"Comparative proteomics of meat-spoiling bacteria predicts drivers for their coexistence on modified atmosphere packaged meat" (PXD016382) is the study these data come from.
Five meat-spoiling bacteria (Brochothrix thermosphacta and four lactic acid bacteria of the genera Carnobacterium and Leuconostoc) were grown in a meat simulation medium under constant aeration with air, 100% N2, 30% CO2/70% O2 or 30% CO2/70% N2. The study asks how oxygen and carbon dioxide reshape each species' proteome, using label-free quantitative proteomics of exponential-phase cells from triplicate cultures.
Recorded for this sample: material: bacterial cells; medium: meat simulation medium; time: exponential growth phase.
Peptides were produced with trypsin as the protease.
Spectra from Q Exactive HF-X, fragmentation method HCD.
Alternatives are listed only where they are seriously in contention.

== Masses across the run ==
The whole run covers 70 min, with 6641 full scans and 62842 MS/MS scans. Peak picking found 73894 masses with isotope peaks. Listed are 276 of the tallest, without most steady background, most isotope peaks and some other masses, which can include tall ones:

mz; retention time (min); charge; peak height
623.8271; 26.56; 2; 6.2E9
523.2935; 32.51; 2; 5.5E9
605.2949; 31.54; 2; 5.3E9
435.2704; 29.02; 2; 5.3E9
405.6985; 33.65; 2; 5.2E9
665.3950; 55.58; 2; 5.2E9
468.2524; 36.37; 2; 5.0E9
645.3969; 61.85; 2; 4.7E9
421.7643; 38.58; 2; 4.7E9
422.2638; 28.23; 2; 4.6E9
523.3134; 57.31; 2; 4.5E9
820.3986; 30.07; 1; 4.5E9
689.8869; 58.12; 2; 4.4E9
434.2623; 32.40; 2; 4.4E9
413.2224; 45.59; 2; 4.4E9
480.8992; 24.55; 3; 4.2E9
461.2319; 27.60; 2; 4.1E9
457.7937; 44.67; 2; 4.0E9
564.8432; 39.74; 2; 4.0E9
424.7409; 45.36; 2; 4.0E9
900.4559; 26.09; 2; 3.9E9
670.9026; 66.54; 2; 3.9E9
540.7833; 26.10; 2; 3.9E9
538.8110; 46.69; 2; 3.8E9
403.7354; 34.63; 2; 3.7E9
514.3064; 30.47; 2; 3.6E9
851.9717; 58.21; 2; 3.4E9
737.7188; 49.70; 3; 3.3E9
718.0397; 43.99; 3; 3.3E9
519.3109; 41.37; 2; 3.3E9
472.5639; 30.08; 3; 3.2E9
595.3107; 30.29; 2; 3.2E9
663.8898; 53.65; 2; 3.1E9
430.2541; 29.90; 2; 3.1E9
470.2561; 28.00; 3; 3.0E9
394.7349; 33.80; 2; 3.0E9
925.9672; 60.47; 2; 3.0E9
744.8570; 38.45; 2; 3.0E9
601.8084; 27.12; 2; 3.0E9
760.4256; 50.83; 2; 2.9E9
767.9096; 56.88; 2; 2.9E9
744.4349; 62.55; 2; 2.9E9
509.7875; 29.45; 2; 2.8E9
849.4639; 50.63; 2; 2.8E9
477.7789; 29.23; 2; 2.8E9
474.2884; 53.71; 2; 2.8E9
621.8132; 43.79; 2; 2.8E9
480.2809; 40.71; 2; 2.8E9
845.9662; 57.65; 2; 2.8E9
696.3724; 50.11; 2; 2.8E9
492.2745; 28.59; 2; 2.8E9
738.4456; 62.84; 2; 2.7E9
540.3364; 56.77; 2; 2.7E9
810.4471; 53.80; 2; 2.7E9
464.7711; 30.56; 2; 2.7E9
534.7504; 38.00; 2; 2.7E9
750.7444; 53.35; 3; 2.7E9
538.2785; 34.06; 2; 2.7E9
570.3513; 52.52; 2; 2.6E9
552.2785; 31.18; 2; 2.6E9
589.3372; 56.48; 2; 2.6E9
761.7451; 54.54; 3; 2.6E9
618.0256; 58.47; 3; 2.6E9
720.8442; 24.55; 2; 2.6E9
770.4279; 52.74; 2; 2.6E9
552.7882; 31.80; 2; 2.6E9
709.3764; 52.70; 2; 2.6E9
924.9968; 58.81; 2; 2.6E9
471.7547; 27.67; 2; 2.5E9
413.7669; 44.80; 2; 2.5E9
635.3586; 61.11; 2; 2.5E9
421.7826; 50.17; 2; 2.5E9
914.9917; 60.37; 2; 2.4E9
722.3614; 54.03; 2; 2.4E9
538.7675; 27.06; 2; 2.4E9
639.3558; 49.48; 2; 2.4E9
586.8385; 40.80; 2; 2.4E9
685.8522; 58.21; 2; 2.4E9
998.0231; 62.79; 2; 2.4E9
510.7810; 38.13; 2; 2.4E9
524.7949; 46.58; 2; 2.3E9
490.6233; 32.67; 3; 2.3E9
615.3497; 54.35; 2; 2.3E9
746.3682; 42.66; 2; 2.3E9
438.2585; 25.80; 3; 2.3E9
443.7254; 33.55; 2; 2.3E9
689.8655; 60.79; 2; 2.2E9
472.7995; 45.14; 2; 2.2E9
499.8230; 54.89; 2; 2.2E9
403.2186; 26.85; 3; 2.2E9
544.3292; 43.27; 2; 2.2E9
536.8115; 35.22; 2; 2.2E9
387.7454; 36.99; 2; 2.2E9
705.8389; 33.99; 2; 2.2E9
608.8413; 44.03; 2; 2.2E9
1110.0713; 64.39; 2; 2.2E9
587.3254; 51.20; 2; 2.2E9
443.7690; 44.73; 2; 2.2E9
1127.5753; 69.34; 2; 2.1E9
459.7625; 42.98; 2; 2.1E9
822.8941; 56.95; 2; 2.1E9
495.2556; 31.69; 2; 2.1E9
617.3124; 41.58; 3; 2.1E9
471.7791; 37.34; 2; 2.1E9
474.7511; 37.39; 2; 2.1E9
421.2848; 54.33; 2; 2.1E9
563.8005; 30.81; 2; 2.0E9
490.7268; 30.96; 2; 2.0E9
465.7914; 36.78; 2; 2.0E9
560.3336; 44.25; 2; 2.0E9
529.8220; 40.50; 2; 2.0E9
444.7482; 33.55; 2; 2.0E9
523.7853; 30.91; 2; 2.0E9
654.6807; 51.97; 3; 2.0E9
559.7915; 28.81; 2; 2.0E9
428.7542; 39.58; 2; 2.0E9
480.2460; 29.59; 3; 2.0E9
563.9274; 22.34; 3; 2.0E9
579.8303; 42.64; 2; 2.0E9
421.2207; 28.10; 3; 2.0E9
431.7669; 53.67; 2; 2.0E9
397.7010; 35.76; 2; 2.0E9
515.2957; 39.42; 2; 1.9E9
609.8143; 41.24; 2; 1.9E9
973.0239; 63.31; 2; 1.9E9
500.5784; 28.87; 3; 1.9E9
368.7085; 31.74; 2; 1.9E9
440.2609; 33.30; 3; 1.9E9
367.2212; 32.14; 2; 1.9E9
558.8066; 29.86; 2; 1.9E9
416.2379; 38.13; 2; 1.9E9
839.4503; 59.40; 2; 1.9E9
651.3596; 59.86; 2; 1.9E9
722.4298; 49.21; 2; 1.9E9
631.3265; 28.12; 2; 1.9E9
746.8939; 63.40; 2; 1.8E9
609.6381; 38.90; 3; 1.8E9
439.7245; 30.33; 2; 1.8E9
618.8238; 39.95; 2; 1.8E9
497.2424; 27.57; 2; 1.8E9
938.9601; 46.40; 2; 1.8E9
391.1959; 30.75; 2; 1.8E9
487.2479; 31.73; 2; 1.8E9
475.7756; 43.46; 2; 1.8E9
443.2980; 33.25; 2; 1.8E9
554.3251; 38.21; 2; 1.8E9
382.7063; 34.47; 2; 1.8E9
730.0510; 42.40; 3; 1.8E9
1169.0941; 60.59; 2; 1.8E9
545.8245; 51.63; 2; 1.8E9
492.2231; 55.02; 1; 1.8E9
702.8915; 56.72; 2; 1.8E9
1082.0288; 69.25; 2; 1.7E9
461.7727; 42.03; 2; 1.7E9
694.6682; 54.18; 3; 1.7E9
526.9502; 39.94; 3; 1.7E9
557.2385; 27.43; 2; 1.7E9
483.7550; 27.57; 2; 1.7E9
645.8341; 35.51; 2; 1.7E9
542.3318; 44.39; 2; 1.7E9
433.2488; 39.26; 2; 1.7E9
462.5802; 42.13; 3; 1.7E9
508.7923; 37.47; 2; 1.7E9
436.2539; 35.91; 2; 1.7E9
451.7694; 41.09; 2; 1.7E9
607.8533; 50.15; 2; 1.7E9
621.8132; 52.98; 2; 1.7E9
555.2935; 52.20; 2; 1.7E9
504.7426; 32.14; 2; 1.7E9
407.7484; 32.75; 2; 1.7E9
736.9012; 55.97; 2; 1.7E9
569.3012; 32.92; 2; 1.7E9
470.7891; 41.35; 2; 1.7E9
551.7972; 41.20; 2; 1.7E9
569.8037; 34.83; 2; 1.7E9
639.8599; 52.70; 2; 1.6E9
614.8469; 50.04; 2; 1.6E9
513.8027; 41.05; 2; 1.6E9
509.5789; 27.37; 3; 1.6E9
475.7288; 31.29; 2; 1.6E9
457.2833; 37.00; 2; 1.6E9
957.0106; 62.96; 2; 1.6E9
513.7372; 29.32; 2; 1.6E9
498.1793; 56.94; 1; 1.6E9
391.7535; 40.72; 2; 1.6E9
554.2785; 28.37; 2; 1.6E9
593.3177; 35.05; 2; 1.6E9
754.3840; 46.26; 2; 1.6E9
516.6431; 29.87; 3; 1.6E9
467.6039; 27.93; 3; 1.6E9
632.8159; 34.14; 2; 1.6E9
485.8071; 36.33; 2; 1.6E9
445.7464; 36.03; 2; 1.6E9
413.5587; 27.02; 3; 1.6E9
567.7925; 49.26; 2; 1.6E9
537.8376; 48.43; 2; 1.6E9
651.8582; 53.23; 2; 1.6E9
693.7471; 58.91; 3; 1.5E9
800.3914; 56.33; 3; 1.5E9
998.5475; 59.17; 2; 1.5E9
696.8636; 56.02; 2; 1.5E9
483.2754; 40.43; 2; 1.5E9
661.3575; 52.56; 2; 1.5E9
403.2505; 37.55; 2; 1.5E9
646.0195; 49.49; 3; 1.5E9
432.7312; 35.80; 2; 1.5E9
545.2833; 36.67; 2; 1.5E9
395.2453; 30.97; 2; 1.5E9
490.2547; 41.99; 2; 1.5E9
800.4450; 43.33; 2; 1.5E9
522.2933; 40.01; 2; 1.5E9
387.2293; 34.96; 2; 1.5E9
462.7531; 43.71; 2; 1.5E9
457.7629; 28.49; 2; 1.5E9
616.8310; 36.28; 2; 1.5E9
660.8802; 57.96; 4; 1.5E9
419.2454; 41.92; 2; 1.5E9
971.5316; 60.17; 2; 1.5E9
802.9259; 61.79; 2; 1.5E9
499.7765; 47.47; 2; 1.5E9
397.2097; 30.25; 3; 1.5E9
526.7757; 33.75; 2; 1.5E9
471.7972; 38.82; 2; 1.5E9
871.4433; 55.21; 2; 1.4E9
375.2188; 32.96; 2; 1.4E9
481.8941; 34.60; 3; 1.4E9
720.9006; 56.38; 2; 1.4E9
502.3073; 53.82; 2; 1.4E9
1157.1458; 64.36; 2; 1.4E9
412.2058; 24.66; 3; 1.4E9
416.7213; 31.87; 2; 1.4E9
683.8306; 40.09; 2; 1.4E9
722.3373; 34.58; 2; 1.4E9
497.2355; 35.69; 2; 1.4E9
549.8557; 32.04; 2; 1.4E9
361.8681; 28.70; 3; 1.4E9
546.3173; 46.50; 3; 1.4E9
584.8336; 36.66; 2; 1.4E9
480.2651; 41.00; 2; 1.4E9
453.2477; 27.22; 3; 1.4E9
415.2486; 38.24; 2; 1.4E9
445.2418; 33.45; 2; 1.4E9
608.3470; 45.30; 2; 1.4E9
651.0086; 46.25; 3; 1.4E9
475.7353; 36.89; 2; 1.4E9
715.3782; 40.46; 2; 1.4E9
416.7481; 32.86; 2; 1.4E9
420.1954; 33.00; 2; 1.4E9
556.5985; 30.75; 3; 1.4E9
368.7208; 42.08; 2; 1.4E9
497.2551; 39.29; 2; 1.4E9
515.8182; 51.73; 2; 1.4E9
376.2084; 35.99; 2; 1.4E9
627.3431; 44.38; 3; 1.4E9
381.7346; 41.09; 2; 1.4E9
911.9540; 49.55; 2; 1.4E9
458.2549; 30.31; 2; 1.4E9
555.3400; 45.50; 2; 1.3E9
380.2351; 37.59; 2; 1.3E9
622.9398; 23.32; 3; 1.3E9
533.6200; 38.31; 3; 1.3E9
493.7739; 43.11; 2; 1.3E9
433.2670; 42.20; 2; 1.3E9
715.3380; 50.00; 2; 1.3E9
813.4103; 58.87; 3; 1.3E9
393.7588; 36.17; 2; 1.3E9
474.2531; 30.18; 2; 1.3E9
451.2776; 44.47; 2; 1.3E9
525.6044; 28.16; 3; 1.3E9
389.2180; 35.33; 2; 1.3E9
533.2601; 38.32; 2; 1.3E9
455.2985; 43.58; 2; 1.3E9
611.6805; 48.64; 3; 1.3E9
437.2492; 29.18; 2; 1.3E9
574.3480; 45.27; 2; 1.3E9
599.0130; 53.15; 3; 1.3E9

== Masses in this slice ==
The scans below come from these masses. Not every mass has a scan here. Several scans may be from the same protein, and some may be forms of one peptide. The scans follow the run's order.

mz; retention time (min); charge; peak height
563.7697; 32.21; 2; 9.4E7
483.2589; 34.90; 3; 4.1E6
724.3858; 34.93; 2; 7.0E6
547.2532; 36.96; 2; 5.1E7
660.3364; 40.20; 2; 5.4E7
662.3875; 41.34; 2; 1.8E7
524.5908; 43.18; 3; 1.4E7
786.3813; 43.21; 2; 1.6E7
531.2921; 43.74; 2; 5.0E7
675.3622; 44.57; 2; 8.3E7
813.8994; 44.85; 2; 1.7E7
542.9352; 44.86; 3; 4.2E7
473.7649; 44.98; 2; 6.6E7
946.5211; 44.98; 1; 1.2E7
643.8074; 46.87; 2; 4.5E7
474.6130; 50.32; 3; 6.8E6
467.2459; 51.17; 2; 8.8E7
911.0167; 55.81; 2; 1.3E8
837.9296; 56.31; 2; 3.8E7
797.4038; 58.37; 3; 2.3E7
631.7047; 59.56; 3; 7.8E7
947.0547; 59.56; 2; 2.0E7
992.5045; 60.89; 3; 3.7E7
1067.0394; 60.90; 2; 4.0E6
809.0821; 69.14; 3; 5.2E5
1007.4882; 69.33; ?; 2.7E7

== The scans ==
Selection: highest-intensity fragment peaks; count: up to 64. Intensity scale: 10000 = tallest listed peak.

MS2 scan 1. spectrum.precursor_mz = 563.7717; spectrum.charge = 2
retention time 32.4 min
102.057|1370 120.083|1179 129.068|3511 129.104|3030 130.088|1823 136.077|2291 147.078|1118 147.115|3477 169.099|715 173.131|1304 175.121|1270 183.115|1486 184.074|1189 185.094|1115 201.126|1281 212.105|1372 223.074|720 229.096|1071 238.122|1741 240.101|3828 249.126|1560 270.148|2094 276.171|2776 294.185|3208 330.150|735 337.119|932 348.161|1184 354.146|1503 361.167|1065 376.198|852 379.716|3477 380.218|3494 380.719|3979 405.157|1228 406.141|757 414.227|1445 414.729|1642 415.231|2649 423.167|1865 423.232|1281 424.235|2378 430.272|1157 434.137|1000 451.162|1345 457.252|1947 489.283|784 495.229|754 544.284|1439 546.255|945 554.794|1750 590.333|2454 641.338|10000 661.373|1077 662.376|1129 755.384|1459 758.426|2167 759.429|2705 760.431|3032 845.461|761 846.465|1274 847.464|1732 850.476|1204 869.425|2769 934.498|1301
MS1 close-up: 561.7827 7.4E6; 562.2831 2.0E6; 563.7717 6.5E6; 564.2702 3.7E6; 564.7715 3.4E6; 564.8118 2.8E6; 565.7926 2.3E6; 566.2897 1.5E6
Ranking: {"EQNNPSYFK": "almost certain, 99%"}
Source protein: Ribonucleoside-diphosphate reductase (nrdE, A0AAW9JVT6)
Identified fragments:
641.338 → y5
240.101 → b2-18
147.115 → y1
294.185 → y2
129.104 → y1-18
869.425 → y7
136.077 → Y immonium
457.252 → y3
130.088 → y1-17
354.146 → b3-18
755.384 → y6
544.284 → y4
102.057 → a1
348.161 → internal-PSY
120.083 → F immonium
495.229 → internal-PSYF
330.150 → internal-PSY-18

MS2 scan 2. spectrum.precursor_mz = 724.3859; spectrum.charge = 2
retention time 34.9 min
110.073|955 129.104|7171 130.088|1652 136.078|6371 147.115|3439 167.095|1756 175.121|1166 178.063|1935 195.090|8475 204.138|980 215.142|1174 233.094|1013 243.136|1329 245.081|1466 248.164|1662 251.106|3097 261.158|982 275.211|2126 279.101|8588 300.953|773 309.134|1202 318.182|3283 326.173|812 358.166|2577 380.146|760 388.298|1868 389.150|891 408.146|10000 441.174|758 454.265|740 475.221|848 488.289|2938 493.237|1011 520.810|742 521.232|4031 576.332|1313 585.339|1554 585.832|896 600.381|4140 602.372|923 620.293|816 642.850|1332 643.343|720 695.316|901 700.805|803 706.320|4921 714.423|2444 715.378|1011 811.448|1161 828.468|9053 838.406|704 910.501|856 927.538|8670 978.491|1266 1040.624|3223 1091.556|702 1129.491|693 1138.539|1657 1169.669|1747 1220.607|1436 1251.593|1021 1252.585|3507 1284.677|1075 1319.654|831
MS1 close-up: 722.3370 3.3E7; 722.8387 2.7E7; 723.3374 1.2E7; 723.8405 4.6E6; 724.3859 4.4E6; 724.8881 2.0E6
Ranking: {"YDELVNNPDIKK": "almost certain, 99%"}
Source protein: Ribonucleoside-diphosphate reductase (nrdE, A0AAW9JVT6)
Identified fragments:
408.146 → b3
828.468 → y7
927.538 → y8
279.101 → b2
129.104 → y1-18
136.078 → Y immonium
600.381 → y5
521.232 → b4
147.115 → y1
1040.624 → y9
251.106 → a2
358.166 → internal-DEL
714.423 → y6
275.211 → y2
388.298 → y3
1169.669 → y10
130.088 → y1-17
585.339 → y10(2+)
245.081 → internal-DE
642.850 → y11(2+)
243.136 → internal-EL
576.332 → y10-18(2+)
215.142 → internal-EL-28
811.448 → y7-17
715.378 → parent-18(2+)
493.237 → a4
326.173 → internal-PDI
380.146 → a3
520.810 → y9(2+)

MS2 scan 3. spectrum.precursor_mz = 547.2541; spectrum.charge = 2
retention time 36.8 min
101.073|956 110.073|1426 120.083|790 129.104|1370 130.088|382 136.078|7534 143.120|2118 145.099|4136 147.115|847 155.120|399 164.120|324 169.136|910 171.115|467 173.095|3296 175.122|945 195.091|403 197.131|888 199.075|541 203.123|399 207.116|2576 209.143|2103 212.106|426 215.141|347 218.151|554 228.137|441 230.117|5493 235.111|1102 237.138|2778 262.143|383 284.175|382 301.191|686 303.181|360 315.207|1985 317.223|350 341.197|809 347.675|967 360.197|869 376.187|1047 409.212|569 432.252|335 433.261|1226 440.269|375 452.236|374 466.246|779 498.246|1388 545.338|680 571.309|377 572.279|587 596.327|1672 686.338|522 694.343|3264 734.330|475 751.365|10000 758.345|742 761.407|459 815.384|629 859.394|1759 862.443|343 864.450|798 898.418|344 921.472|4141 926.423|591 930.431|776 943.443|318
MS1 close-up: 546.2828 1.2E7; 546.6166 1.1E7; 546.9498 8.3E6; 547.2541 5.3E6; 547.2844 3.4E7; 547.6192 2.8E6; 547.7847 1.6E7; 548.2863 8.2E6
Ranking: {"YATGEYFDK": "almost certain, 99%"}
Source protein: Ribonucleoside-diphosphate reductase (nrdE, A0AAW9JVT6)
Identified fragments:
136.078 → Y immonium
230.117 → internal-ATG
207.116 → a2
859.394 → y7
129.104 → y1-18
235.111 → b2
147.115 → y1
120.083 → F immonium
930.431 → y8
758.345 → y6
572.279 → y4
409.212 → y3
212.106 → internal-ATG-18
262.143 → y2
130.088 → y1-17
Apparently also in the isolation window: HVPVYVQEDMVGHK, charge 3, m/z 546.62; its peaks: b2 237.138, y2 284.175, y3 341.197, b4 433.261, y4 440.269, y5 571.309, b5 596.327, y6 686.338, y7 815.384, y8 943.443

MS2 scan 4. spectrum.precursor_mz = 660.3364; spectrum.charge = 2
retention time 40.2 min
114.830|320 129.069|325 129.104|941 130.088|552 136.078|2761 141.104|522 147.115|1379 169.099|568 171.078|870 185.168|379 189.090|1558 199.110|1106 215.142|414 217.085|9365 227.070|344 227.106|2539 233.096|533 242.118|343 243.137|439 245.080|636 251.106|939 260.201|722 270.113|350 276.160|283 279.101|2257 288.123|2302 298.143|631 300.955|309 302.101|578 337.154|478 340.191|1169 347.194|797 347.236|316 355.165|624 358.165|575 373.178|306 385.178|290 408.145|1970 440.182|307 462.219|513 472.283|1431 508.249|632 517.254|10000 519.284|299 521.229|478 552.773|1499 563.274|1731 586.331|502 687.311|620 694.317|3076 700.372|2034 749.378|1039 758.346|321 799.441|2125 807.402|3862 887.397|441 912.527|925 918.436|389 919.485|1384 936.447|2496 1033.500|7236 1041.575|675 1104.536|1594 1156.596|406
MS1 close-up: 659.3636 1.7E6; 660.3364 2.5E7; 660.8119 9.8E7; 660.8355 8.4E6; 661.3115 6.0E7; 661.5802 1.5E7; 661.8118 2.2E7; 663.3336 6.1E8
Against scan 2, this peptide measures about 128.10 Da lighter. Recurring here: that scan's b2, b3, b4 and y1. Shifted by that mass: scan 2's y3 to 260.201 (y2 here), y5 to 472.283 (y4 here), y6 to 586.331 (y5 here), y7 to 700.372 (y6 here), y8 to 799.441 (y7 here).
Ranking: {"YDELVNNPDIK": "almost certain, 99%"}
Source protein: Ribonucleoside-diphosphate reductase (nrdE, A0AAW9JVT6)
Identified fragments:
136.078 → Y immonium
279.101 → b2
799.441 → y7
700.372 → y6
408.145 → b3
472.283 → y4
147.115 → y1
129.104 → y1-18
251.106 → a2
912.527 → y8
260.201 → y2
1041.575 → y9
358.165 → internal-DEL
130.088 → y1-17
586.331 → y5
521.229 → b4
1156.596 → y10
Apparently also in the isolation window: TDAPELMTDAEK, charge 2, m/z 660.81; its peaks: b2 217.085, y2 276.160, b3 288.123, y3 347.194, b4 385.178, y5 563.274, y6 694.317, b7 758.346, y7 807.402, y8 936.447, y9 1033.500, y10 1104.536

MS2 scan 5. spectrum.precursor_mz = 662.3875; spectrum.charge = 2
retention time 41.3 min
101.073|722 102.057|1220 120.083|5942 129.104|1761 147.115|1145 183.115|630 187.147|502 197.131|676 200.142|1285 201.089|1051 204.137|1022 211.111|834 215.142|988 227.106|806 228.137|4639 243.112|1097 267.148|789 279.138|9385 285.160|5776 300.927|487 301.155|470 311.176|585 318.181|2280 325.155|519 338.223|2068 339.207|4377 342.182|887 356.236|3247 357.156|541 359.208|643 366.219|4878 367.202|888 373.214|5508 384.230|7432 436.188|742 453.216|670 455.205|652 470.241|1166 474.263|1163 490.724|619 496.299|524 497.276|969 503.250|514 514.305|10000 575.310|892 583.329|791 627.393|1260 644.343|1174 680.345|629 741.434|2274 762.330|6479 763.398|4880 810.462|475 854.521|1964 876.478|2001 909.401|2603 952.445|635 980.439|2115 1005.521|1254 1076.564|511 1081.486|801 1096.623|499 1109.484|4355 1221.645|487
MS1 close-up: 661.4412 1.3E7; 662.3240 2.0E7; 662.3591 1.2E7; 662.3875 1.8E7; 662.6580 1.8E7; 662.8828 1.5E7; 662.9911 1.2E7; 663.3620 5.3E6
Ranking: {"LNNQLNIPVNGK": "highly likely, 90%"}
Source protein: Ribonucleoside-diphosphate reductase (nrdE, A0AAW9JVT6)
Identified fragments:
514.305 → y5
228.137 → b2
318.181 → y3
741.434 → y7
854.521 → y8
129.104 → y1-18
200.142 → a2
627.393 → y6
470.241 → b4
147.115 → y1
204.137 → y2
497.276 → y5-17
342.182 → b3
211.111 → b2-17
583.329 → b5
101.073 → Q immonium
453.216 → b4-17
680.345 → b6-17
311.176 → internal-PVN
357.156 → internal-NNQ
325.155 → b3-17
1096.623 → y10
810.462 → b7
301.155 → y3-17
Apparently also in the isolation window: RNMTGSDFAEITSTTPEK, charge 3, m/z 662.32; its peaks: y3 373.214, y4 474.263, b4 503.250, y5 575.310, b7 762.330, y7 763.398, y8 876.478, b8 909.401, b9 980.439, y9 1005.521, y10 1076.564, b10 1109.484

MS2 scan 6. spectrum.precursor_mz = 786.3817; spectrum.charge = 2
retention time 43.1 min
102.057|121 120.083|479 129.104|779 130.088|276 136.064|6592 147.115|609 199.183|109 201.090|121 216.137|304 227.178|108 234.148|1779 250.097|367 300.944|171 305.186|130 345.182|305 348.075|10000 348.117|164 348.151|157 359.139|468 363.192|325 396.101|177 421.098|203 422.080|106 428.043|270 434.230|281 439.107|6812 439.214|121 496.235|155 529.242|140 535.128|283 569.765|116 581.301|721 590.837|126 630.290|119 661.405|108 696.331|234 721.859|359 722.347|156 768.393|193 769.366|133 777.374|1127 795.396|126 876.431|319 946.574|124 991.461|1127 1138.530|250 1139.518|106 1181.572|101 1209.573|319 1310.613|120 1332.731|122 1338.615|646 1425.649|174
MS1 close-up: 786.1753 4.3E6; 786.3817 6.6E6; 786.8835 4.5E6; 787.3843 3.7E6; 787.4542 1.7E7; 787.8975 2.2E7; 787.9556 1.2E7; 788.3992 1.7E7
Ranking: {"ERNETFVDFAESK": "almost certain, 99%"}
Source protein: Ribonucleoside-diphosphate reductase (nrdE, A0AAW9JVT6)
Identified fragments:
234.148 → y2
991.461 → b8
777.374 → parent-18(2+)
129.104 → y1-18
581.301 → y5
1338.615 → b11
147.115 → y1
120.083 → F immonium
721.859 → y12(2+)
363.192 → y3
1209.573 → b10
876.431 → b7
345.182 → y3-18
216.137 → y2-18
434.230 → y4
130.088 → y1-17
1138.530 → b9
696.331 → y6
1425.649 → b12
496.235 → b8(2+)
529.242 → b4
795.396 → y7
102.057 → a1
1310.613 → a11
630.290 → b5
569.765 → b9(2+)
1181.572 → a10

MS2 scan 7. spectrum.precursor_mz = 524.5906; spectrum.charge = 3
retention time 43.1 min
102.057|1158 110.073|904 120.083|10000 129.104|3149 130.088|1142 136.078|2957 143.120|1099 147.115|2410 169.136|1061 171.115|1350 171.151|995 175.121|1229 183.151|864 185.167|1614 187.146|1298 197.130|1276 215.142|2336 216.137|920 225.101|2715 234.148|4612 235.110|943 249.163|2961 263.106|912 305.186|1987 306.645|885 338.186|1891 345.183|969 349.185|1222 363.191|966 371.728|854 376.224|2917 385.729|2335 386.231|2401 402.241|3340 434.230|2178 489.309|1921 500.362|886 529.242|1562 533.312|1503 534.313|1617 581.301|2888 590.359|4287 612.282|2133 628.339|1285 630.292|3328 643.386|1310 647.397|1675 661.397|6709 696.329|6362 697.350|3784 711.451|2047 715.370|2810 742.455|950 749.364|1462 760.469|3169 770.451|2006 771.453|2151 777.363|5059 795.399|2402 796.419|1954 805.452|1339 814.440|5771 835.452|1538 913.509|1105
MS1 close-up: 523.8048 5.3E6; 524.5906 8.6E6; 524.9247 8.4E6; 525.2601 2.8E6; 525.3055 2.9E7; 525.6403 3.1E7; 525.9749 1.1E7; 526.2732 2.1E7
Same neutral mass as scan 6, at another charge and at about the same time. The peaks in common include that scan's b5, y1, y2, y3, y4, y5, y6 and y7.
Ranking: {"ERNETFVDFAESK": "almost certain, 99%"}
Source protein: Ribonucleoside-diphosphate reductase (nrdE, A0AAW9JVT6)
Identified fragments:
120.083 → F immonium
696.329 → y6
777.363 → b6
234.148 → y2
630.292 → b5
129.104 → y1-18
581.301 → y5
147.115 → y1
795.399 → y7
434.230 → y4
612.282 → b5-18
529.242 → b4
749.364 → a6
102.057 → a1
130.088 → y1-17
345.183 → y3-18
363.191 → y3
216.137 → y2-18
306.645 → b5-18(2+)

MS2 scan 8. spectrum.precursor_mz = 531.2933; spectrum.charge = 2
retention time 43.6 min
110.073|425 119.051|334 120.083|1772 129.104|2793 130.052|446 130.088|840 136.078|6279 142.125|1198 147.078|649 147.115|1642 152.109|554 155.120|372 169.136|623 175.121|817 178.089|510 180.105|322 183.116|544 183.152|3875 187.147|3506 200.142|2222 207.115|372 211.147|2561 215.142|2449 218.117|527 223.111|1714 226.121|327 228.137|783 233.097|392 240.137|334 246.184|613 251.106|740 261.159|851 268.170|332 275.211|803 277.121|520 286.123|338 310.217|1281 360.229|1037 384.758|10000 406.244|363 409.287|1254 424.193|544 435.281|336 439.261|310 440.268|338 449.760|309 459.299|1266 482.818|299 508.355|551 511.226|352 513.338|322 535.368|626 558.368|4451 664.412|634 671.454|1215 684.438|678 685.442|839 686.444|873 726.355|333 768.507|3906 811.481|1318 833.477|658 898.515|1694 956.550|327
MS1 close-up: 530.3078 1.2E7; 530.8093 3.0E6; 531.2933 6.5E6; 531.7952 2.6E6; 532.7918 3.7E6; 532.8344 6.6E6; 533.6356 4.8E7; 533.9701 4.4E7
Ranking: {"YSFEFIKK": "almost certain, 99%"}
Source protein: Ribonucleoside-diphosphate reductase (nrdE, A0AAW9JVT6)
Identified fragments:
136.078 → Y immonium
129.104 → y1-18
120.083 → F immonium
223.111 → a2
898.515 → y7
147.115 → y1
811.481 → y6
130.088 → y1-17
275.211 → y2
251.106 → b2
664.412 → y5
535.368 → y4
424.193 → internal-FEF
233.097 → b2-18
406.244 → y6(2+)
511.226 → internal-SFEF
449.760 → y7(2+)

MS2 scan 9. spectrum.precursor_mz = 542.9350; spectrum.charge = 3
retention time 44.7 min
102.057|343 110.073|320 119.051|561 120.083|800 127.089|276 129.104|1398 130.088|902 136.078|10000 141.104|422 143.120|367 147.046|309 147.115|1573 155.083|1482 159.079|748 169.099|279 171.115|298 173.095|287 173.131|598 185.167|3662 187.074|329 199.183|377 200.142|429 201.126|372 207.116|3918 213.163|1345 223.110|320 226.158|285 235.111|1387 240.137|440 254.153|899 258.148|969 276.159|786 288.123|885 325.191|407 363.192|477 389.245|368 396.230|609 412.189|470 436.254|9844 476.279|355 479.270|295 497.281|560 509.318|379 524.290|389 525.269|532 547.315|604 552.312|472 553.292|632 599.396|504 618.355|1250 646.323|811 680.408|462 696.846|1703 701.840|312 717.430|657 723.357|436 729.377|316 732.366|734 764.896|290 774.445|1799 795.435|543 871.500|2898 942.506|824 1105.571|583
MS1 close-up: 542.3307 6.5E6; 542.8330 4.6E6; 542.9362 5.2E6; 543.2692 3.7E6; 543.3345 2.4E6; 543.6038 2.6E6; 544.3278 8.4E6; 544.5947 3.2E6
Against scan 3, this peptide measures about 533.29 Da heavier. Recurring here: scan 3's b2 and y1. Moved by the same mass: scan 3's y2 to 795.435 (y6 here), y3 to 942.506 (y7 here), y4 to 1105.571 (y8 here).
Ranking: {"YATGEYFDKYIEK": "almost certain, 99%"}
Source protein: Ribonucleoside-diphosphate reductase (nrdE, A0AAW9JVT6)
Identified fragments:
136.078 → Y immonium
207.116 → a2
696.846 → y11(2+)
147.115 → y1
155.083 → internal-AT-18
129.104 → y1-18
235.111 → b2
258.148 → y2-18
130.088 → y1-17
288.123 → internal-TGE
942.506 → y7
646.323 → y10(2+)
120.083 → F immonium
276.159 → y2
159.079 → internal-TG
732.366 → y12(2+)
553.292 → y8(2+)
1105.571 → y8
795.435 → y6
552.312 → y4
680.408 → y5
723.357 → y12-18(2+)
389.245 → y3
102.057 → E immonium
187.074 → internal-GE
173.095 → internal-AT
Apparently also in the isolation window: VLPGVAAISEK, charge 2, m/z 542.33; its peaks: b2 213.163, y3 363.192, y4 476.279, y5 547.315, y6 618.355, y8 774.445, y9 871.500

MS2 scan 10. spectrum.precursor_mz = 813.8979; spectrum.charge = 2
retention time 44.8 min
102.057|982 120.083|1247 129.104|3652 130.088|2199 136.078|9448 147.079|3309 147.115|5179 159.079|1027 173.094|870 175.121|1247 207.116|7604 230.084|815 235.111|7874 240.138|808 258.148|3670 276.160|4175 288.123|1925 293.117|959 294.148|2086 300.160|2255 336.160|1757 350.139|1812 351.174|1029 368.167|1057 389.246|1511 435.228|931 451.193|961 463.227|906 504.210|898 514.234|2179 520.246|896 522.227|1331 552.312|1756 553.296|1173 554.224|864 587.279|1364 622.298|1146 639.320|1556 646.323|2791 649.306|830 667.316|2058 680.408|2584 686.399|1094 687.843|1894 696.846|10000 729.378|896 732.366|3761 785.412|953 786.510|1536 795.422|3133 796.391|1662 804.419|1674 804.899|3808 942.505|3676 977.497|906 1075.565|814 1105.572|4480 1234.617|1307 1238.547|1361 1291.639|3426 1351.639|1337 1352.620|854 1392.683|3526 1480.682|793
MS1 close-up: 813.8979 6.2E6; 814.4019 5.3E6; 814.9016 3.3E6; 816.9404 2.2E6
Same neutral mass as scan 9, at another charge and at about the same time. Recurring here: scan 9's y3, y4, y5, y7, y8, y10(2+), y11(2+) and y12(2+).
Ranking: {"YATGEYFDKYIEK": "almost certain, 99%"}
Source protein: Ribonucleoside-diphosphate reductase (nrdE, A0AAW9JVT6)
Identified fragments:
696.846 → y11(2+)
136.078 → Y immonium
235.111 → b2
207.116 → a2
147.115 → y1
1105.572 → y8
276.160 → y2
804.899 → parent-18(2+)
732.366 → y12(2+)
942.505 → y7
258.148 → y2-18
129.104 → y1-18
1392.683 → y11
1291.639 → y10
646.323 → y10(2+)
680.408 → y5
130.088 → y1-17
667.316 → b11-18(2+)
288.123 → internal-TGE
687.843 → y11-18(2+)
350.139 → internal-GEY
336.160 → b3
552.312 → y4
389.246 → y3
1238.547 → b10
1351.639 → b11
522.227 → b5
1234.617 → y9
120.083 → F immonium
159.079 → internal-TG
102.057 → E immonium
293.117 → internal-EY
173.094 → internal-AT
1480.682 → b12

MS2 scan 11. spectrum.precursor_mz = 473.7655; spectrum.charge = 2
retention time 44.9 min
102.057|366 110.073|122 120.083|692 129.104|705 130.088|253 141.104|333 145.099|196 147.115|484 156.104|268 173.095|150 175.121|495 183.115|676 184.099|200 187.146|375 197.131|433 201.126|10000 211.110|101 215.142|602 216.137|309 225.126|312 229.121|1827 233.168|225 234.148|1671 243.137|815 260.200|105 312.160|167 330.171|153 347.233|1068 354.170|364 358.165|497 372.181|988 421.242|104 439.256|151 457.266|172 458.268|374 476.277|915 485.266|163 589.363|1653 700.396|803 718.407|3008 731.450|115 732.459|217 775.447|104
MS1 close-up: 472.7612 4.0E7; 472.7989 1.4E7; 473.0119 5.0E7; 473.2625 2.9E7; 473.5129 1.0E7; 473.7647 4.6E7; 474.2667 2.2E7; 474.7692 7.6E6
Ranking: {"DLEIEISK": "almost certain, 99%"}
Source protein: Ribonucleoside-diphosphate reductase (nrdE, A0AAW9JVT6)
Identified fragments:
201.126 → a2
718.407 → y6
229.121 → b2
234.148 → y2
589.363 → y5
347.233 → y3
372.181 → internal-EIE
476.277 → y4
243.137 → internal-LE
700.396 → y6-18
129.104 → y1-18
215.142 → internal-LE-28
358.165 → b3
147.115 → y1
458.268 → y4-18
102.057 → E immonium
354.170 → internal-EIE-18
225.126 → internal-LE-18
216.137 → y2-18
130.088 → y1-17
485.266 → internal-LEIE
330.171 → a3
211.110 → b2-18

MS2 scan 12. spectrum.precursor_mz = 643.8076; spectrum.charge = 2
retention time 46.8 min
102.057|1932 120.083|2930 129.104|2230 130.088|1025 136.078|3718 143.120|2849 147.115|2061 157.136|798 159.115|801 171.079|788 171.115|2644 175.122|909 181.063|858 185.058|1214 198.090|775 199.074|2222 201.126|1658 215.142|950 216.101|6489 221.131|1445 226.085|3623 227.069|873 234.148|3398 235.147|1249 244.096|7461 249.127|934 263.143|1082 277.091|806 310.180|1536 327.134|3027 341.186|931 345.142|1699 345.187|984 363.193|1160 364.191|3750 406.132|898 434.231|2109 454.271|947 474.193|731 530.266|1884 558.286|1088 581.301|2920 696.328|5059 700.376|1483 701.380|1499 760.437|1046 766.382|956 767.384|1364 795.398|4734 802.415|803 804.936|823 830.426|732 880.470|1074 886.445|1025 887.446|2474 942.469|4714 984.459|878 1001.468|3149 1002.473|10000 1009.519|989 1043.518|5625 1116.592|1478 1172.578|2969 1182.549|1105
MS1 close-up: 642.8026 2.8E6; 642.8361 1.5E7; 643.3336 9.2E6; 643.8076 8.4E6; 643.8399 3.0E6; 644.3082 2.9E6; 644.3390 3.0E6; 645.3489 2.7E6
Compared with scan 6, this peptide measures about 285.15 Da lighter. Shared peaks include that scan's y1, y2, y3, y4, y5, y6 and y7. Shifted by that mass: scan 6's b4 to 244.096 (b2 here), b5 to 345.142 (b3 here).
Ranking: {"NETFVDFAESK": "almost certain, 99%"}
Source protein: Ribonucleoside-diphosphate reductase (nrdE, A0AAW9JVT6)
Identified fragments:
244.096 → b2
216.101 → a2
1043.518 → y9
696.328 → y6
795.398 → y7
942.469 → y8
226.085 → b2-18
234.148 → y2
327.134 → b3-18
120.083 → F immonium
581.301 → y5
129.104 → y1-18
434.231 → y4
147.115 → y1
102.057 → E immonium
345.142 → b3
221.131 → internal-TF-28
363.193 → y3
130.088 → y1-17
249.127 → internal-TF
227.069 → b2-17

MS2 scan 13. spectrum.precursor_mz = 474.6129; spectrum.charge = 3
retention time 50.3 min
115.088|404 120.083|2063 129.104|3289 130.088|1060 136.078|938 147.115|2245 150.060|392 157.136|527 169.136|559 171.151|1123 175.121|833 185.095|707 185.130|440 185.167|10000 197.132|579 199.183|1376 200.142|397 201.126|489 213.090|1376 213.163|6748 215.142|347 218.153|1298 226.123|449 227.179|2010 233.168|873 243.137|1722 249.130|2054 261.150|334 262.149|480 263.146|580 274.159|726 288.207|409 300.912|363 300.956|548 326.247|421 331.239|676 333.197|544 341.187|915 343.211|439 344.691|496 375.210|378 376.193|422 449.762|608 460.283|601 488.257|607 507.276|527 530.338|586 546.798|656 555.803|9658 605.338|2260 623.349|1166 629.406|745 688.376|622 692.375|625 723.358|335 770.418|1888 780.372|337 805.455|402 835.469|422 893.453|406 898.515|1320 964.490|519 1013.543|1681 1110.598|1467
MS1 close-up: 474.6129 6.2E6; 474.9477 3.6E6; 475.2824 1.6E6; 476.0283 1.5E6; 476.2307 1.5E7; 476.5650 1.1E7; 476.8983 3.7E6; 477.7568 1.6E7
Ranking: {"LVVPDKFYELAK": "almost certain, 99%"}
Source protein: Ribonucleoside-diphosphate reductase (nrdE, A0AAW9JVT6)
Identified fragments:
185.167 → a2
555.803 → y9(2+)
213.163 → b2
129.104 → y1-18
605.338 → y10(2+)
147.115 → y1
120.083 → F immonium
770.418 → y6
243.137 → internal-EL
1013.543 → y8
1110.598 → y9
213.090 → internal-PD
898.515 → y7
218.153 → y2
623.349 → y5
130.088 → y1-17
136.078 → Y immonium
341.187 → internal-PDK
185.095 → internal-PD-28
331.239 → y3
546.798 → y9-18(2+)
449.762 → y7(2+)
488.257 → internal-PDKF
460.283 → y4
197.132 → internal-VP
169.136 → internal-VP-28
507.276 → y8(2+)
157.136 → internal-LA-28
201.126 → y2-17
185.130 → internal-LA
200.142 → y2-18
215.142 → internal-EL-28
780.372 → internal-PDKFYE

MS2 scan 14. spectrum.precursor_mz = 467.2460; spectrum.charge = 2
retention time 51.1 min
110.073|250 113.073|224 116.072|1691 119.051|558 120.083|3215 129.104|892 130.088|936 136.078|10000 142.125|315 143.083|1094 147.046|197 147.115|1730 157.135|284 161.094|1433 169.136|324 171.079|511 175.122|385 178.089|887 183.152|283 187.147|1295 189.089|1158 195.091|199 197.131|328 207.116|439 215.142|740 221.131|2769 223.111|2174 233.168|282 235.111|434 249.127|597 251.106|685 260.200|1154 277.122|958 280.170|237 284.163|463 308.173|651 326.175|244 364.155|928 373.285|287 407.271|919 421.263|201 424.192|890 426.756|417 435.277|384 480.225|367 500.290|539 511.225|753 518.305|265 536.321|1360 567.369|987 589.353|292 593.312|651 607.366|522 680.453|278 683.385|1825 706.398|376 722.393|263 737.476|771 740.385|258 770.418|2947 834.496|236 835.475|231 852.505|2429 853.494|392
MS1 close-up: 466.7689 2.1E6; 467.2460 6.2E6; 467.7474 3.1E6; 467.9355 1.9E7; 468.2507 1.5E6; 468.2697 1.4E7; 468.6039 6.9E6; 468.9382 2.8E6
Relative to scan 8, the neutral mass is about 128.09 Da lighter. The peaks in common include scan 8's b2 and y1. Shifted by that mass: scan 8's y4 to 407.271 (y3 here), y6 to 683.385 (y5 here), y7 to 770.418 (y6 here).
Ranking: {"YSFEFIK": "almost certain, 98%"}
Source protein: Ribonucleoside-diphosphate reductase (nrdE, A0AAW9JVT6)
Identified fragments:
136.078 → Y immonium
120.083 → F immonium
770.418 → y6
223.111 → a2
683.385 → y5
147.115 → y1
260.200 → y2
277.122 → internal-FE
130.088 → y1-17
364.155 → internal-SFE
407.271 → y3
129.104 → y1-18
424.192 → internal-FEF
511.225 → internal-SFEF
251.106 → b2
249.127 → internal-FE-28
207.116 → internal-SF-28
235.111 → internal-SF
518.305 → y4-18

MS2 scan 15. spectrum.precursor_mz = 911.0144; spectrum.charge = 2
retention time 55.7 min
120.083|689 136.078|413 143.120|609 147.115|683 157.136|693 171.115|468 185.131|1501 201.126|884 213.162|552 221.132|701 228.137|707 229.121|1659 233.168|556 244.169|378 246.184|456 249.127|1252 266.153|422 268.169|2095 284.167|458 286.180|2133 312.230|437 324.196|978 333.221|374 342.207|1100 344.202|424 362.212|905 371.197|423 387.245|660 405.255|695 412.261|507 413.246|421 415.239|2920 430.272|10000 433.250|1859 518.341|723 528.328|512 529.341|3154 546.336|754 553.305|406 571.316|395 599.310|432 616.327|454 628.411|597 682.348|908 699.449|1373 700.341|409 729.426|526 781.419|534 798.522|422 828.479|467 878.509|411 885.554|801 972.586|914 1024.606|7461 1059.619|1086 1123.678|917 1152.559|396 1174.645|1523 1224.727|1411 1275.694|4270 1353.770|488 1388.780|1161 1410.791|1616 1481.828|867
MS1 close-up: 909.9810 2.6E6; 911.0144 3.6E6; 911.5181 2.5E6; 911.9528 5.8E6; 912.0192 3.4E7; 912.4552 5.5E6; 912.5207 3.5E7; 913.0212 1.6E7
Ranking: {"ALTFITDSSSVAVVPSVK": "almost certain, 99%"}
Source protein: Ribonucleoside-diphosphate reductase (nrdE, A0AAW9JVT6)
Identified fragments:
430.272 → y4
1275.694 → y13
529.341 → y5
415.239 → b4-18
286.180 → b3
268.169 → b3-18
433.250 → b4
1174.645 → y12
185.131 → b2
699.449 → y7
249.127 → internal-TF
1388.780 → y14
1059.619 → y11
972.586 → y10
362.212 → internal-LTF
885.554 → y9
546.336 → b5
518.341 → a5
221.132 → internal-TF-28
405.255 → a4
157.136 → a2
120.083 → F immonium
147.115 → y1
143.120 → internal-VA-28
628.411 → y6
528.328 → b5-18
412.261 → y4-18
171.115 → internal-VA
246.184 → y2
344.202 → internal-LTF-18
798.522 → y8
413.246 → y4-17
333.221 → y3

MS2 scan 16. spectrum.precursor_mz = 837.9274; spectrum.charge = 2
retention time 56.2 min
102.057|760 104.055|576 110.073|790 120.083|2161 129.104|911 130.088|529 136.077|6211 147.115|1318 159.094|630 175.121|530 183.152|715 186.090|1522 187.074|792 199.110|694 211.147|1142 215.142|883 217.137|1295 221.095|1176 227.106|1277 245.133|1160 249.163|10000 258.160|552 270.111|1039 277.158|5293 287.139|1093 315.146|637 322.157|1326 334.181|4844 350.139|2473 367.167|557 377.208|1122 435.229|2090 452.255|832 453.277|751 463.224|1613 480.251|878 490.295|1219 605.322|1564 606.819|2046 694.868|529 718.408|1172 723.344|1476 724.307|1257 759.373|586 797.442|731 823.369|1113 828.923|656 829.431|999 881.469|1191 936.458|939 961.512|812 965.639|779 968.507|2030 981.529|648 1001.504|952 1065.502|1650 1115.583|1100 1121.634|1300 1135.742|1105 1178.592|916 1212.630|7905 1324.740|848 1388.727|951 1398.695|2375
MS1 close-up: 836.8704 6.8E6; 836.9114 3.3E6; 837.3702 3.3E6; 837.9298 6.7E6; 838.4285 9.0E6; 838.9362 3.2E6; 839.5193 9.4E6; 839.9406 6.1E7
Ranking: {"IYGEPFSYIDITEK": "almost certain, 99%"}
Source protein: Ribonucleoside-diphosphate reductase (nrdE, A0AAW9JVT6)
Identified fragments:
249.163 → a2
1212.630 → y10
136.077 → Y immonium
277.158 → b2
334.181 → b3
350.139 → internal-YGE
1398.695 → y12
120.083 → F immonium
435.229 → a4
606.819 → y10(2+)
968.507 → y8
463.224 → b4
605.322 → y5
723.344 → internal-PFSYID
147.115 → y1
217.137 → internal-PF-28
227.106 → internal-EP
490.295 → y4
881.469 → y7
221.095 → internal-YG
718.408 → y6
245.133 → internal-PF
377.208 → y3
1115.583 → y9
829.431 → parent-18(2+) M+1
129.104 → y1-18
215.142 → internal-IT
187.074 → internal-GE
102.057 → E immonium
199.110 → internal-EP-28
828.923 → parent-18(2+)
130.088 → y1-17

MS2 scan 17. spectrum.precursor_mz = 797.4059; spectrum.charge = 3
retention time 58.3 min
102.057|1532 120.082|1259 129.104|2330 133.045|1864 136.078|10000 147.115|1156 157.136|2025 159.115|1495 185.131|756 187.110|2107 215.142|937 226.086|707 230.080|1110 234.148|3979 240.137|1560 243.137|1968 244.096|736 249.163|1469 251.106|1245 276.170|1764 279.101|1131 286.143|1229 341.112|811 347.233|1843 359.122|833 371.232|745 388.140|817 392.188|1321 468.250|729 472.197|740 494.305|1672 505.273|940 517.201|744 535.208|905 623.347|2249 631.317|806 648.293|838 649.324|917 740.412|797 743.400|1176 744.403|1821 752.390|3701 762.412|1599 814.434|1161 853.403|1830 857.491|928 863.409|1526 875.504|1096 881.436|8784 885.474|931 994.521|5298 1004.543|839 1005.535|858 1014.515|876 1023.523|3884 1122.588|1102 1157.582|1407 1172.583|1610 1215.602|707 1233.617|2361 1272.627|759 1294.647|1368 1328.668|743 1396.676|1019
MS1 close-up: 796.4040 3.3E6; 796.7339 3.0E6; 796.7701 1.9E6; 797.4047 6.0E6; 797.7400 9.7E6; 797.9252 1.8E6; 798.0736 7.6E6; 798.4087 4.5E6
Ranking: {"EKLDYLLENDYIEEEFISK": "almost certain, 99%"}
Source protein: Ribonucleoside-diphosphate reductase (nrdE, A0AAW9JVT6)
Identified fragments:
136.078 → Y immonium
881.436 → y7
994.521 → y8
234.148 → y2
752.390 → y6
1233.617 → b10
129.104 → y1-18
623.347 → y5
243.137 → internal-LE
347.233 → y3
744.403 → b6-18
494.305 → y4
762.412 → b6
240.137 → b2-18
102.057 → a1
1157.582 → y9
392.188 → internal-LDY
120.082 → F immonium
251.106 → internal-DY-28
147.115 → y1
279.101 → internal-DY
230.080 → internal-ND
875.504 → b7
1396.676 → b11
505.273 → internal-LDYL
215.142 → internal-LE-28
857.491 → b7-18
649.324 → b5
535.208 → internal-EEEF
1004.543 → b8
359.122 → internal-END
388.140 → internal-EEE
341.112 → internal-END-18
631.317 → b5-18
1272.627 → y10
371.232 → b3
244.096 → internal-EN
468.250 → b4-18
226.086 → internal-EN-18
1215.602 → b10-18

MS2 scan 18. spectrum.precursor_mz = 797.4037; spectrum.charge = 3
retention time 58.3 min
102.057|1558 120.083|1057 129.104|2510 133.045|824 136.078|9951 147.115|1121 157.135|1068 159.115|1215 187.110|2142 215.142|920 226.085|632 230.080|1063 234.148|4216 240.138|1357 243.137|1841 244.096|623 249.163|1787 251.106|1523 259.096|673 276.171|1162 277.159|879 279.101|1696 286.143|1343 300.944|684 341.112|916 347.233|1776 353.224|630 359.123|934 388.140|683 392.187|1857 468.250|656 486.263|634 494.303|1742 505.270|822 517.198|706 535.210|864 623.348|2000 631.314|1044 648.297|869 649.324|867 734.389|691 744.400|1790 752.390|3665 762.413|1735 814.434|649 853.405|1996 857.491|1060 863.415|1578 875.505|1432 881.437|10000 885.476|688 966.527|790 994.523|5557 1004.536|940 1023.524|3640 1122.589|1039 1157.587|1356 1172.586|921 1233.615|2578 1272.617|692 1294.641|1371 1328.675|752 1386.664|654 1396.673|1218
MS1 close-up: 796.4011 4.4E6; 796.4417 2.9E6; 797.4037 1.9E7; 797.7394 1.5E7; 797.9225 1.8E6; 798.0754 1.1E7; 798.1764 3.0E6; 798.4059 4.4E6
The same precursor as scan 17 and at about the same time. Recurring here: scan 17's y3, y4, y5, y6, y7, y8, y9 and y10.
Ranking: {"EKLDYLLENDYIEEEFISK": "almost certain, 99%"}
Source protein: Ribonucleoside-diphosphate reductase (nrdE, A0AAW9JVT6)
Identified fragments:
881.437 → y7
136.078 → Y immonium
994.523 → y8
234.148 → y2
752.390 → y6
1233.615 → b10
129.104 → y1-18
623.348 → y5
392.187 → internal-LDY
243.137 → internal-LE
744.400 → b6-18
249.163 → internal-YL-28
347.233 → y3
494.303 → y4
762.413 → b6
279.101 → internal-DY
102.057 → a1
251.106 → internal-DY-28
875.505 → b7
240.138 → b2-18
1157.587 → y9
1396.673 → b11
147.115 → y1
230.080 → internal-ND
857.491 → b7-18
120.083 → F immonium
631.314 → b5-18
1004.536 → b8
359.123 → internal-END
215.142 → internal-LE-28
341.112 → internal-END-18
277.159 → internal-YL
649.324 → b5
535.210 → internal-EEEF
505.270 → internal-LDYL
1272.617 → y10
388.140 → internal-EEE
259.096 → internal-EE
468.250 → b4-18
1386.664 → y11
486.263 → b4
226.085 → internal-EN-18
353.224 → b3-18
244.096 → internal-EN

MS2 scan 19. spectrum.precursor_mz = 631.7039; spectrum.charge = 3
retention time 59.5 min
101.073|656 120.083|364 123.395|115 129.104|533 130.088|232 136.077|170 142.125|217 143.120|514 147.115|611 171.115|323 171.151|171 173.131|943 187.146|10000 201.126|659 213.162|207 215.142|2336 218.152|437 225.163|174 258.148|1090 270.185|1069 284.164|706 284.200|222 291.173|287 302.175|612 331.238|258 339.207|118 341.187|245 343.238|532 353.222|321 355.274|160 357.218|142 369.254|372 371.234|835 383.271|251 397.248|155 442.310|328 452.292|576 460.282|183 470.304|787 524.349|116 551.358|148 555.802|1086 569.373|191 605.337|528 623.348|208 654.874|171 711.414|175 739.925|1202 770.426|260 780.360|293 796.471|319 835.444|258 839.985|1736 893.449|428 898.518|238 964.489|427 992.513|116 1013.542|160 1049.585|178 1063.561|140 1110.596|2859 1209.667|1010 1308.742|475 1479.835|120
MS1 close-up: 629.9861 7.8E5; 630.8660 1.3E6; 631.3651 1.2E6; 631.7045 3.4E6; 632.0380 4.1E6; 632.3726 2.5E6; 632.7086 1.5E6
Relative to scan 13, this peptide measures about 471.27 Da heavier. Shared peaks include that scan's y3, y4, y5, y7, y8, y9, y9(2+) and y10(2+).
Ranking: {"TLSLGLVVPDKFYELAK": "almost certain, 99%"}
Source protein: Ribonucleoside-diphosphate reductase (nrdE, A0AAW9JVT6)
Identified fragments:
187.146 → a2
1110.596 → y9
215.142 → b2
839.985 → y15(2+)
739.925 → y13(2+)
258.148 → internal-SLG
555.802 → y9(2+)
270.185 → internal-GLV
1209.667 → y10
371.234 → internal-LSLG
284.164 → b3-18
201.126 → y2-17
302.175 → b3
147.115 → y1
129.104 → y1-18
605.337 → y10(2+)
143.120 → internal-LG-28
1308.742 → y11
218.152 → y2
369.254 → internal-GLVV
120.083 → F immonium
171.115 → internal-LG
796.471 → y14(2+)
331.238 → y3
383.271 → internal-LGLV
341.187 → internal-PDK
898.518 → y7
130.088 → y1-17
284.200 → internal-LGL
623.348 → y5
213.162 → internal-LV
460.282 → y4
711.414 → y12(2+)
654.874 → y11(2+)
136.077 → Y immonium
1013.542 → y8
397.248 → b4-18

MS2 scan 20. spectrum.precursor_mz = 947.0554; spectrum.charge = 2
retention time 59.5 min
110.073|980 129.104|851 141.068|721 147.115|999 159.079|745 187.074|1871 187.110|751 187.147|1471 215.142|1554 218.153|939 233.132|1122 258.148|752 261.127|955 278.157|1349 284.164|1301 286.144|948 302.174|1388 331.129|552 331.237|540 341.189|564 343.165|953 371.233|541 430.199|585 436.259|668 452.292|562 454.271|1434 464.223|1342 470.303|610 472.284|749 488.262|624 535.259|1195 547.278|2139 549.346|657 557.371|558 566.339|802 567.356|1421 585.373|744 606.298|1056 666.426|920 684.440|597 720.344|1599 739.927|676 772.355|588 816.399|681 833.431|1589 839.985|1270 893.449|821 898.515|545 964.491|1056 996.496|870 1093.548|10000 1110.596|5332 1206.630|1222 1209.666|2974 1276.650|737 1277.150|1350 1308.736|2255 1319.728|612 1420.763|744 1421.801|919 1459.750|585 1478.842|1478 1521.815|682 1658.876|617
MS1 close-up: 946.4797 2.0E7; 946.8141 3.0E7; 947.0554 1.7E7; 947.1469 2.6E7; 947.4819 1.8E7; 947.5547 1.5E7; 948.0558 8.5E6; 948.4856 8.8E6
Same neutral mass as scan 19, at another charge and at about the same time. The peaks in common include scan 19's y2, y3, y7, y9, y10, y11, y13(2+) and y15(2+).
Ranking: {"TLSLGLVVPDKFYELAK": "almost certain, 99%"}
Source protein: Ribonucleoside-diphosphate reductase (nrdE, A0AAW9JVT6)
Identified fragments:
1110.596 → y9
1209.666 → y10
1308.736 → y11
215.142 → b2
1478.842 → y13
187.147 → a2
454.271 → b5-18
567.356 → b6-18
302.174 → b3
284.164 → b3-18
839.985 → y15(2+)
147.115 → y1
218.153 → y2
666.426 → b7-18
129.104 → y1-18
258.148 → internal-SLG
472.284 → b5
585.373 → b6
739.927 → y13(2+)
684.440 → b7
341.189 → internal-PDK
557.371 → a6
898.515 → y7
371.233 → internal-LSLG
331.237 → y3

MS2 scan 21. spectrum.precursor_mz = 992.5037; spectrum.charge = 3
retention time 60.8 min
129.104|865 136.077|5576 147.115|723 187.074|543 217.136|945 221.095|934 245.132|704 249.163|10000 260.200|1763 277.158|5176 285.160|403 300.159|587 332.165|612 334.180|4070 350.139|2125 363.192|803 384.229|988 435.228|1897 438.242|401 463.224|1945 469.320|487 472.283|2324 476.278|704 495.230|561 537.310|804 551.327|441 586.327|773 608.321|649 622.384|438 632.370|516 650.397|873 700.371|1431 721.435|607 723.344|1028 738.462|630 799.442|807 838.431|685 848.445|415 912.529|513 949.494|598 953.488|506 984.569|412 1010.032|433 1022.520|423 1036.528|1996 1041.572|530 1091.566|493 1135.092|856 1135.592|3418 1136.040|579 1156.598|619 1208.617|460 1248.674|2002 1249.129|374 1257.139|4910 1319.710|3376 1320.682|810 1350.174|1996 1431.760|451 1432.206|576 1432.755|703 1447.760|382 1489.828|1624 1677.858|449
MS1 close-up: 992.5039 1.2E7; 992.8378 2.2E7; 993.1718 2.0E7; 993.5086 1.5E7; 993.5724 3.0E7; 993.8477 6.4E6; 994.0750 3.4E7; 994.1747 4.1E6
Compared with scan 16, the neutral mass is about 1300.65 Da heavier. Recurring here: scan 16's b2, b3, b4 and y1. Moved by the same mass, divided by the ion's charge: that scan's y3 to 1677.858 (y14 here), y10(2+) to 1257.139 (y21(2+) here).
Ranking: {"IYGEPFSYIDITEKYDELVNNPDIK": "almost certain, 99%"}
Source protein: Ribonucleoside-diphosphate reductase (nrdE, A0AAW9JVT6)
Identified fragments:
249.163 → a2
136.077 → Y immonium
277.158 → b2
1257.139 → y21(2+)
334.180 → b3
472.283 → y4
350.139 → internal-YGE
1350.174 → y23(2+)
463.224 → b4
435.228 → a4
260.200 → y2
700.371 → y6
723.344 → internal-PFSYID
217.136 → internal-PF-28
221.095 → internal-YG
129.104 → y1-18
799.442 → y7
586.327 → y5
147.115 → y1
245.132 → internal-PF
1156.598 → y10
332.165 → internal-PFS
495.230 → internal-PFSY
187.074 → internal-GE
1041.572 → y9
912.529 → y8
953.488 → y16(2+)
1091.566 → y18(2+)
1208.617 → y20(2+)
1677.858 → y14
1010.032 → y17(2+)
1447.760 → y12

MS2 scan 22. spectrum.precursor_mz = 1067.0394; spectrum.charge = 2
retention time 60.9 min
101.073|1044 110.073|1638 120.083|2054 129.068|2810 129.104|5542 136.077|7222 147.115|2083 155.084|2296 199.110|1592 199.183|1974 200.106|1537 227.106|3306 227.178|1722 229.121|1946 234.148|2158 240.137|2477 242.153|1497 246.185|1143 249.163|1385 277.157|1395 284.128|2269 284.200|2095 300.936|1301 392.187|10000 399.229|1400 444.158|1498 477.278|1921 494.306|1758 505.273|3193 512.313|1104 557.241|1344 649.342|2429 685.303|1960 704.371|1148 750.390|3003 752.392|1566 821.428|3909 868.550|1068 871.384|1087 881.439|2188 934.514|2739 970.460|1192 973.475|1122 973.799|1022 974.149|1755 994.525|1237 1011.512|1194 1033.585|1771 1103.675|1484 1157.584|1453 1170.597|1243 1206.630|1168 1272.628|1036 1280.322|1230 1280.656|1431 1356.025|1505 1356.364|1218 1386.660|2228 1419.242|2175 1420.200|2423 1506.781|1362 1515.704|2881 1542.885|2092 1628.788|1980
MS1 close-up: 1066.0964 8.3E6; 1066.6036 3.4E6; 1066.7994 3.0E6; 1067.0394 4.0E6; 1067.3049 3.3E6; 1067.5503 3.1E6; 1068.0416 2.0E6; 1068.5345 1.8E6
Against scan 18, the neutral mass is about 257.13 Da lighter. The peaks in common include that scan's y1, y2, y4, y6, y7, y8, y9 and y11.
Ranking: {"LDYLLENDYIEEEFISK": "highly likely, 90%"}
Source protein: Ribonucleoside-diphosphate reductase (nrdE, A0AAW9JVT6)
Identified fragments:
392.187 → b3
136.077 → Y immonium
129.104 → y1-18
505.273 → b4
1515.704 → y12
1386.660 → y11
881.439 → y7
234.148 → y2
147.115 → y1
120.083 → F immonium
1628.788 → y13
229.121 → b2
477.278 → y4-17
494.306 → y4
752.392 → y6
1157.584 → y9
994.525 → y8

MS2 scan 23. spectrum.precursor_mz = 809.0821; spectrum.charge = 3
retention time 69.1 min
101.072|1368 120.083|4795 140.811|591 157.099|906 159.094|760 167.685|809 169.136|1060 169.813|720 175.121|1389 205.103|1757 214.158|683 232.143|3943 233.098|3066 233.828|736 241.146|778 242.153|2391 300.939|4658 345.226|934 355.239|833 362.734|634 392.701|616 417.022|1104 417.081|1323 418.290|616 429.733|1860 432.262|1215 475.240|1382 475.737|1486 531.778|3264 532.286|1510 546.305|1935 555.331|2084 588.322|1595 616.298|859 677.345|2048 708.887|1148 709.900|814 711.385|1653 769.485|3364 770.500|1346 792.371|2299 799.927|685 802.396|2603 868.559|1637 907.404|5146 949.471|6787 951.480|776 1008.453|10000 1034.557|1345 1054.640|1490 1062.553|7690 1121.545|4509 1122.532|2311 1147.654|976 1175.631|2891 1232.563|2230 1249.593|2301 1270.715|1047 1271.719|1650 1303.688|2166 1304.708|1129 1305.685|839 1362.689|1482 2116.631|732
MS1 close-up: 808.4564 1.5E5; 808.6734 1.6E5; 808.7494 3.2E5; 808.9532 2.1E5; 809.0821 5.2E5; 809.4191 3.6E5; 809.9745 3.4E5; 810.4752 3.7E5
Ranking: {"RGELVSC[Carbamidomethyl]FLLQLTDDMNSIGR isolated at M+1": "almost certain, 99%"}
Source protein: Ribonucleoside-diphosphate reductase (nrdE, A0AAW9JVT6)
Identified fragments:
1008.453 → y9
1062.553 → b9
949.471 → b8
907.404 → y8
120.083 → F immonium
1121.545 → y10
232.143 → y2
531.778 → b9(2+)
1175.631 → b10
802.396 → b7
242.153 → internal-LQ
1249.593 → y11
792.371 → y7
1232.563 → y11-17
1303.688 → b11
555.331 → b5
677.345 → y6
546.305 → y5
588.322 → b10(2+)
1362.689 → y12
175.121 → y1
475.240 → b8(2+)
101.072 → Q immonium
1034.557 → a9
432.262 → y4
708.887 → b12(2+)
345.226 → y3
616.298 → y11-18(2+)
355.239 → internal-LLQ
214.158 → internal-LQ-28
392.701 → b7-18(2+)

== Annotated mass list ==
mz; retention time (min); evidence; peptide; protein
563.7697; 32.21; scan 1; EQNNPSYFK; nrdE
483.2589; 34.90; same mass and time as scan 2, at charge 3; YDELVNNPDIKK; nrdE
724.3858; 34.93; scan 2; YDELVNNPDIKK; nrdE
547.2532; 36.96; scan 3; YATGEYFDK; nrdE
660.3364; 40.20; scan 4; YDELVNNPDIK; nrdE
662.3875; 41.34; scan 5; LNNQLNIPVNGK; nrdE
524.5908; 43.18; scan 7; ERNETFVDFAESK; nrdE
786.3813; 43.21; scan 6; ERNETFVDFAESK; nrdE
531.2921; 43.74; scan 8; YSFEFIKK; nrdE
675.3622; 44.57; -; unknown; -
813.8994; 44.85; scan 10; YATGEYFDKYIEK; nrdE
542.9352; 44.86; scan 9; YATGEYFDKYIEK; nrdE
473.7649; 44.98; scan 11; DLEIEISK; nrdE
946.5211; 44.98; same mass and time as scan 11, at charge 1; DLEIEISK; nrdE
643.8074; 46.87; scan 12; NETFVDFAESK; nrdE
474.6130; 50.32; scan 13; LVVPDKFYELAK; nrdE
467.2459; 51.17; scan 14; YSFEFIK; nrdE
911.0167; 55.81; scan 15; ALTFITDSSSVAVVPSVK; nrdE
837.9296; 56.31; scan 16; IYGEPFSYIDITEK; nrdE
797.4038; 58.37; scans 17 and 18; EKLDYLLENDYIEEEFISK; nrdE
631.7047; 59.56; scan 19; TLSLGLVVPDKFYELAK; nrdE
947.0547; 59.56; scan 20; TLSLGLVVPDKFYELAK; nrdE
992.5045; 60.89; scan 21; IYGEPFSYIDITEKYDELVNNPDIK; nrdE
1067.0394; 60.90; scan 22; LDYLLENDYIEEEFISK; nrdE
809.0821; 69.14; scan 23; RGELVSC[Carbamidomethyl]FLLQLTDDMNSIGR isolated at M+1; nrdE
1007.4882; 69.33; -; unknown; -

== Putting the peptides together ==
- Scans 1, 2, 3, 4, 5, 6, 7, 8, 9, 10, 11, 12, 13, 14, 15, 16, 17, 18, 19, 20, 21, 22 and 23: 19 peptides of Ribonucleoside-diphosphate reductase (nrdE, A0AAW9JVT6). These scans cover residues 9-29, 59-85, 170-190, 283-299, 315-340, 347-354, 439-456 and 513-538 of its 724 residues.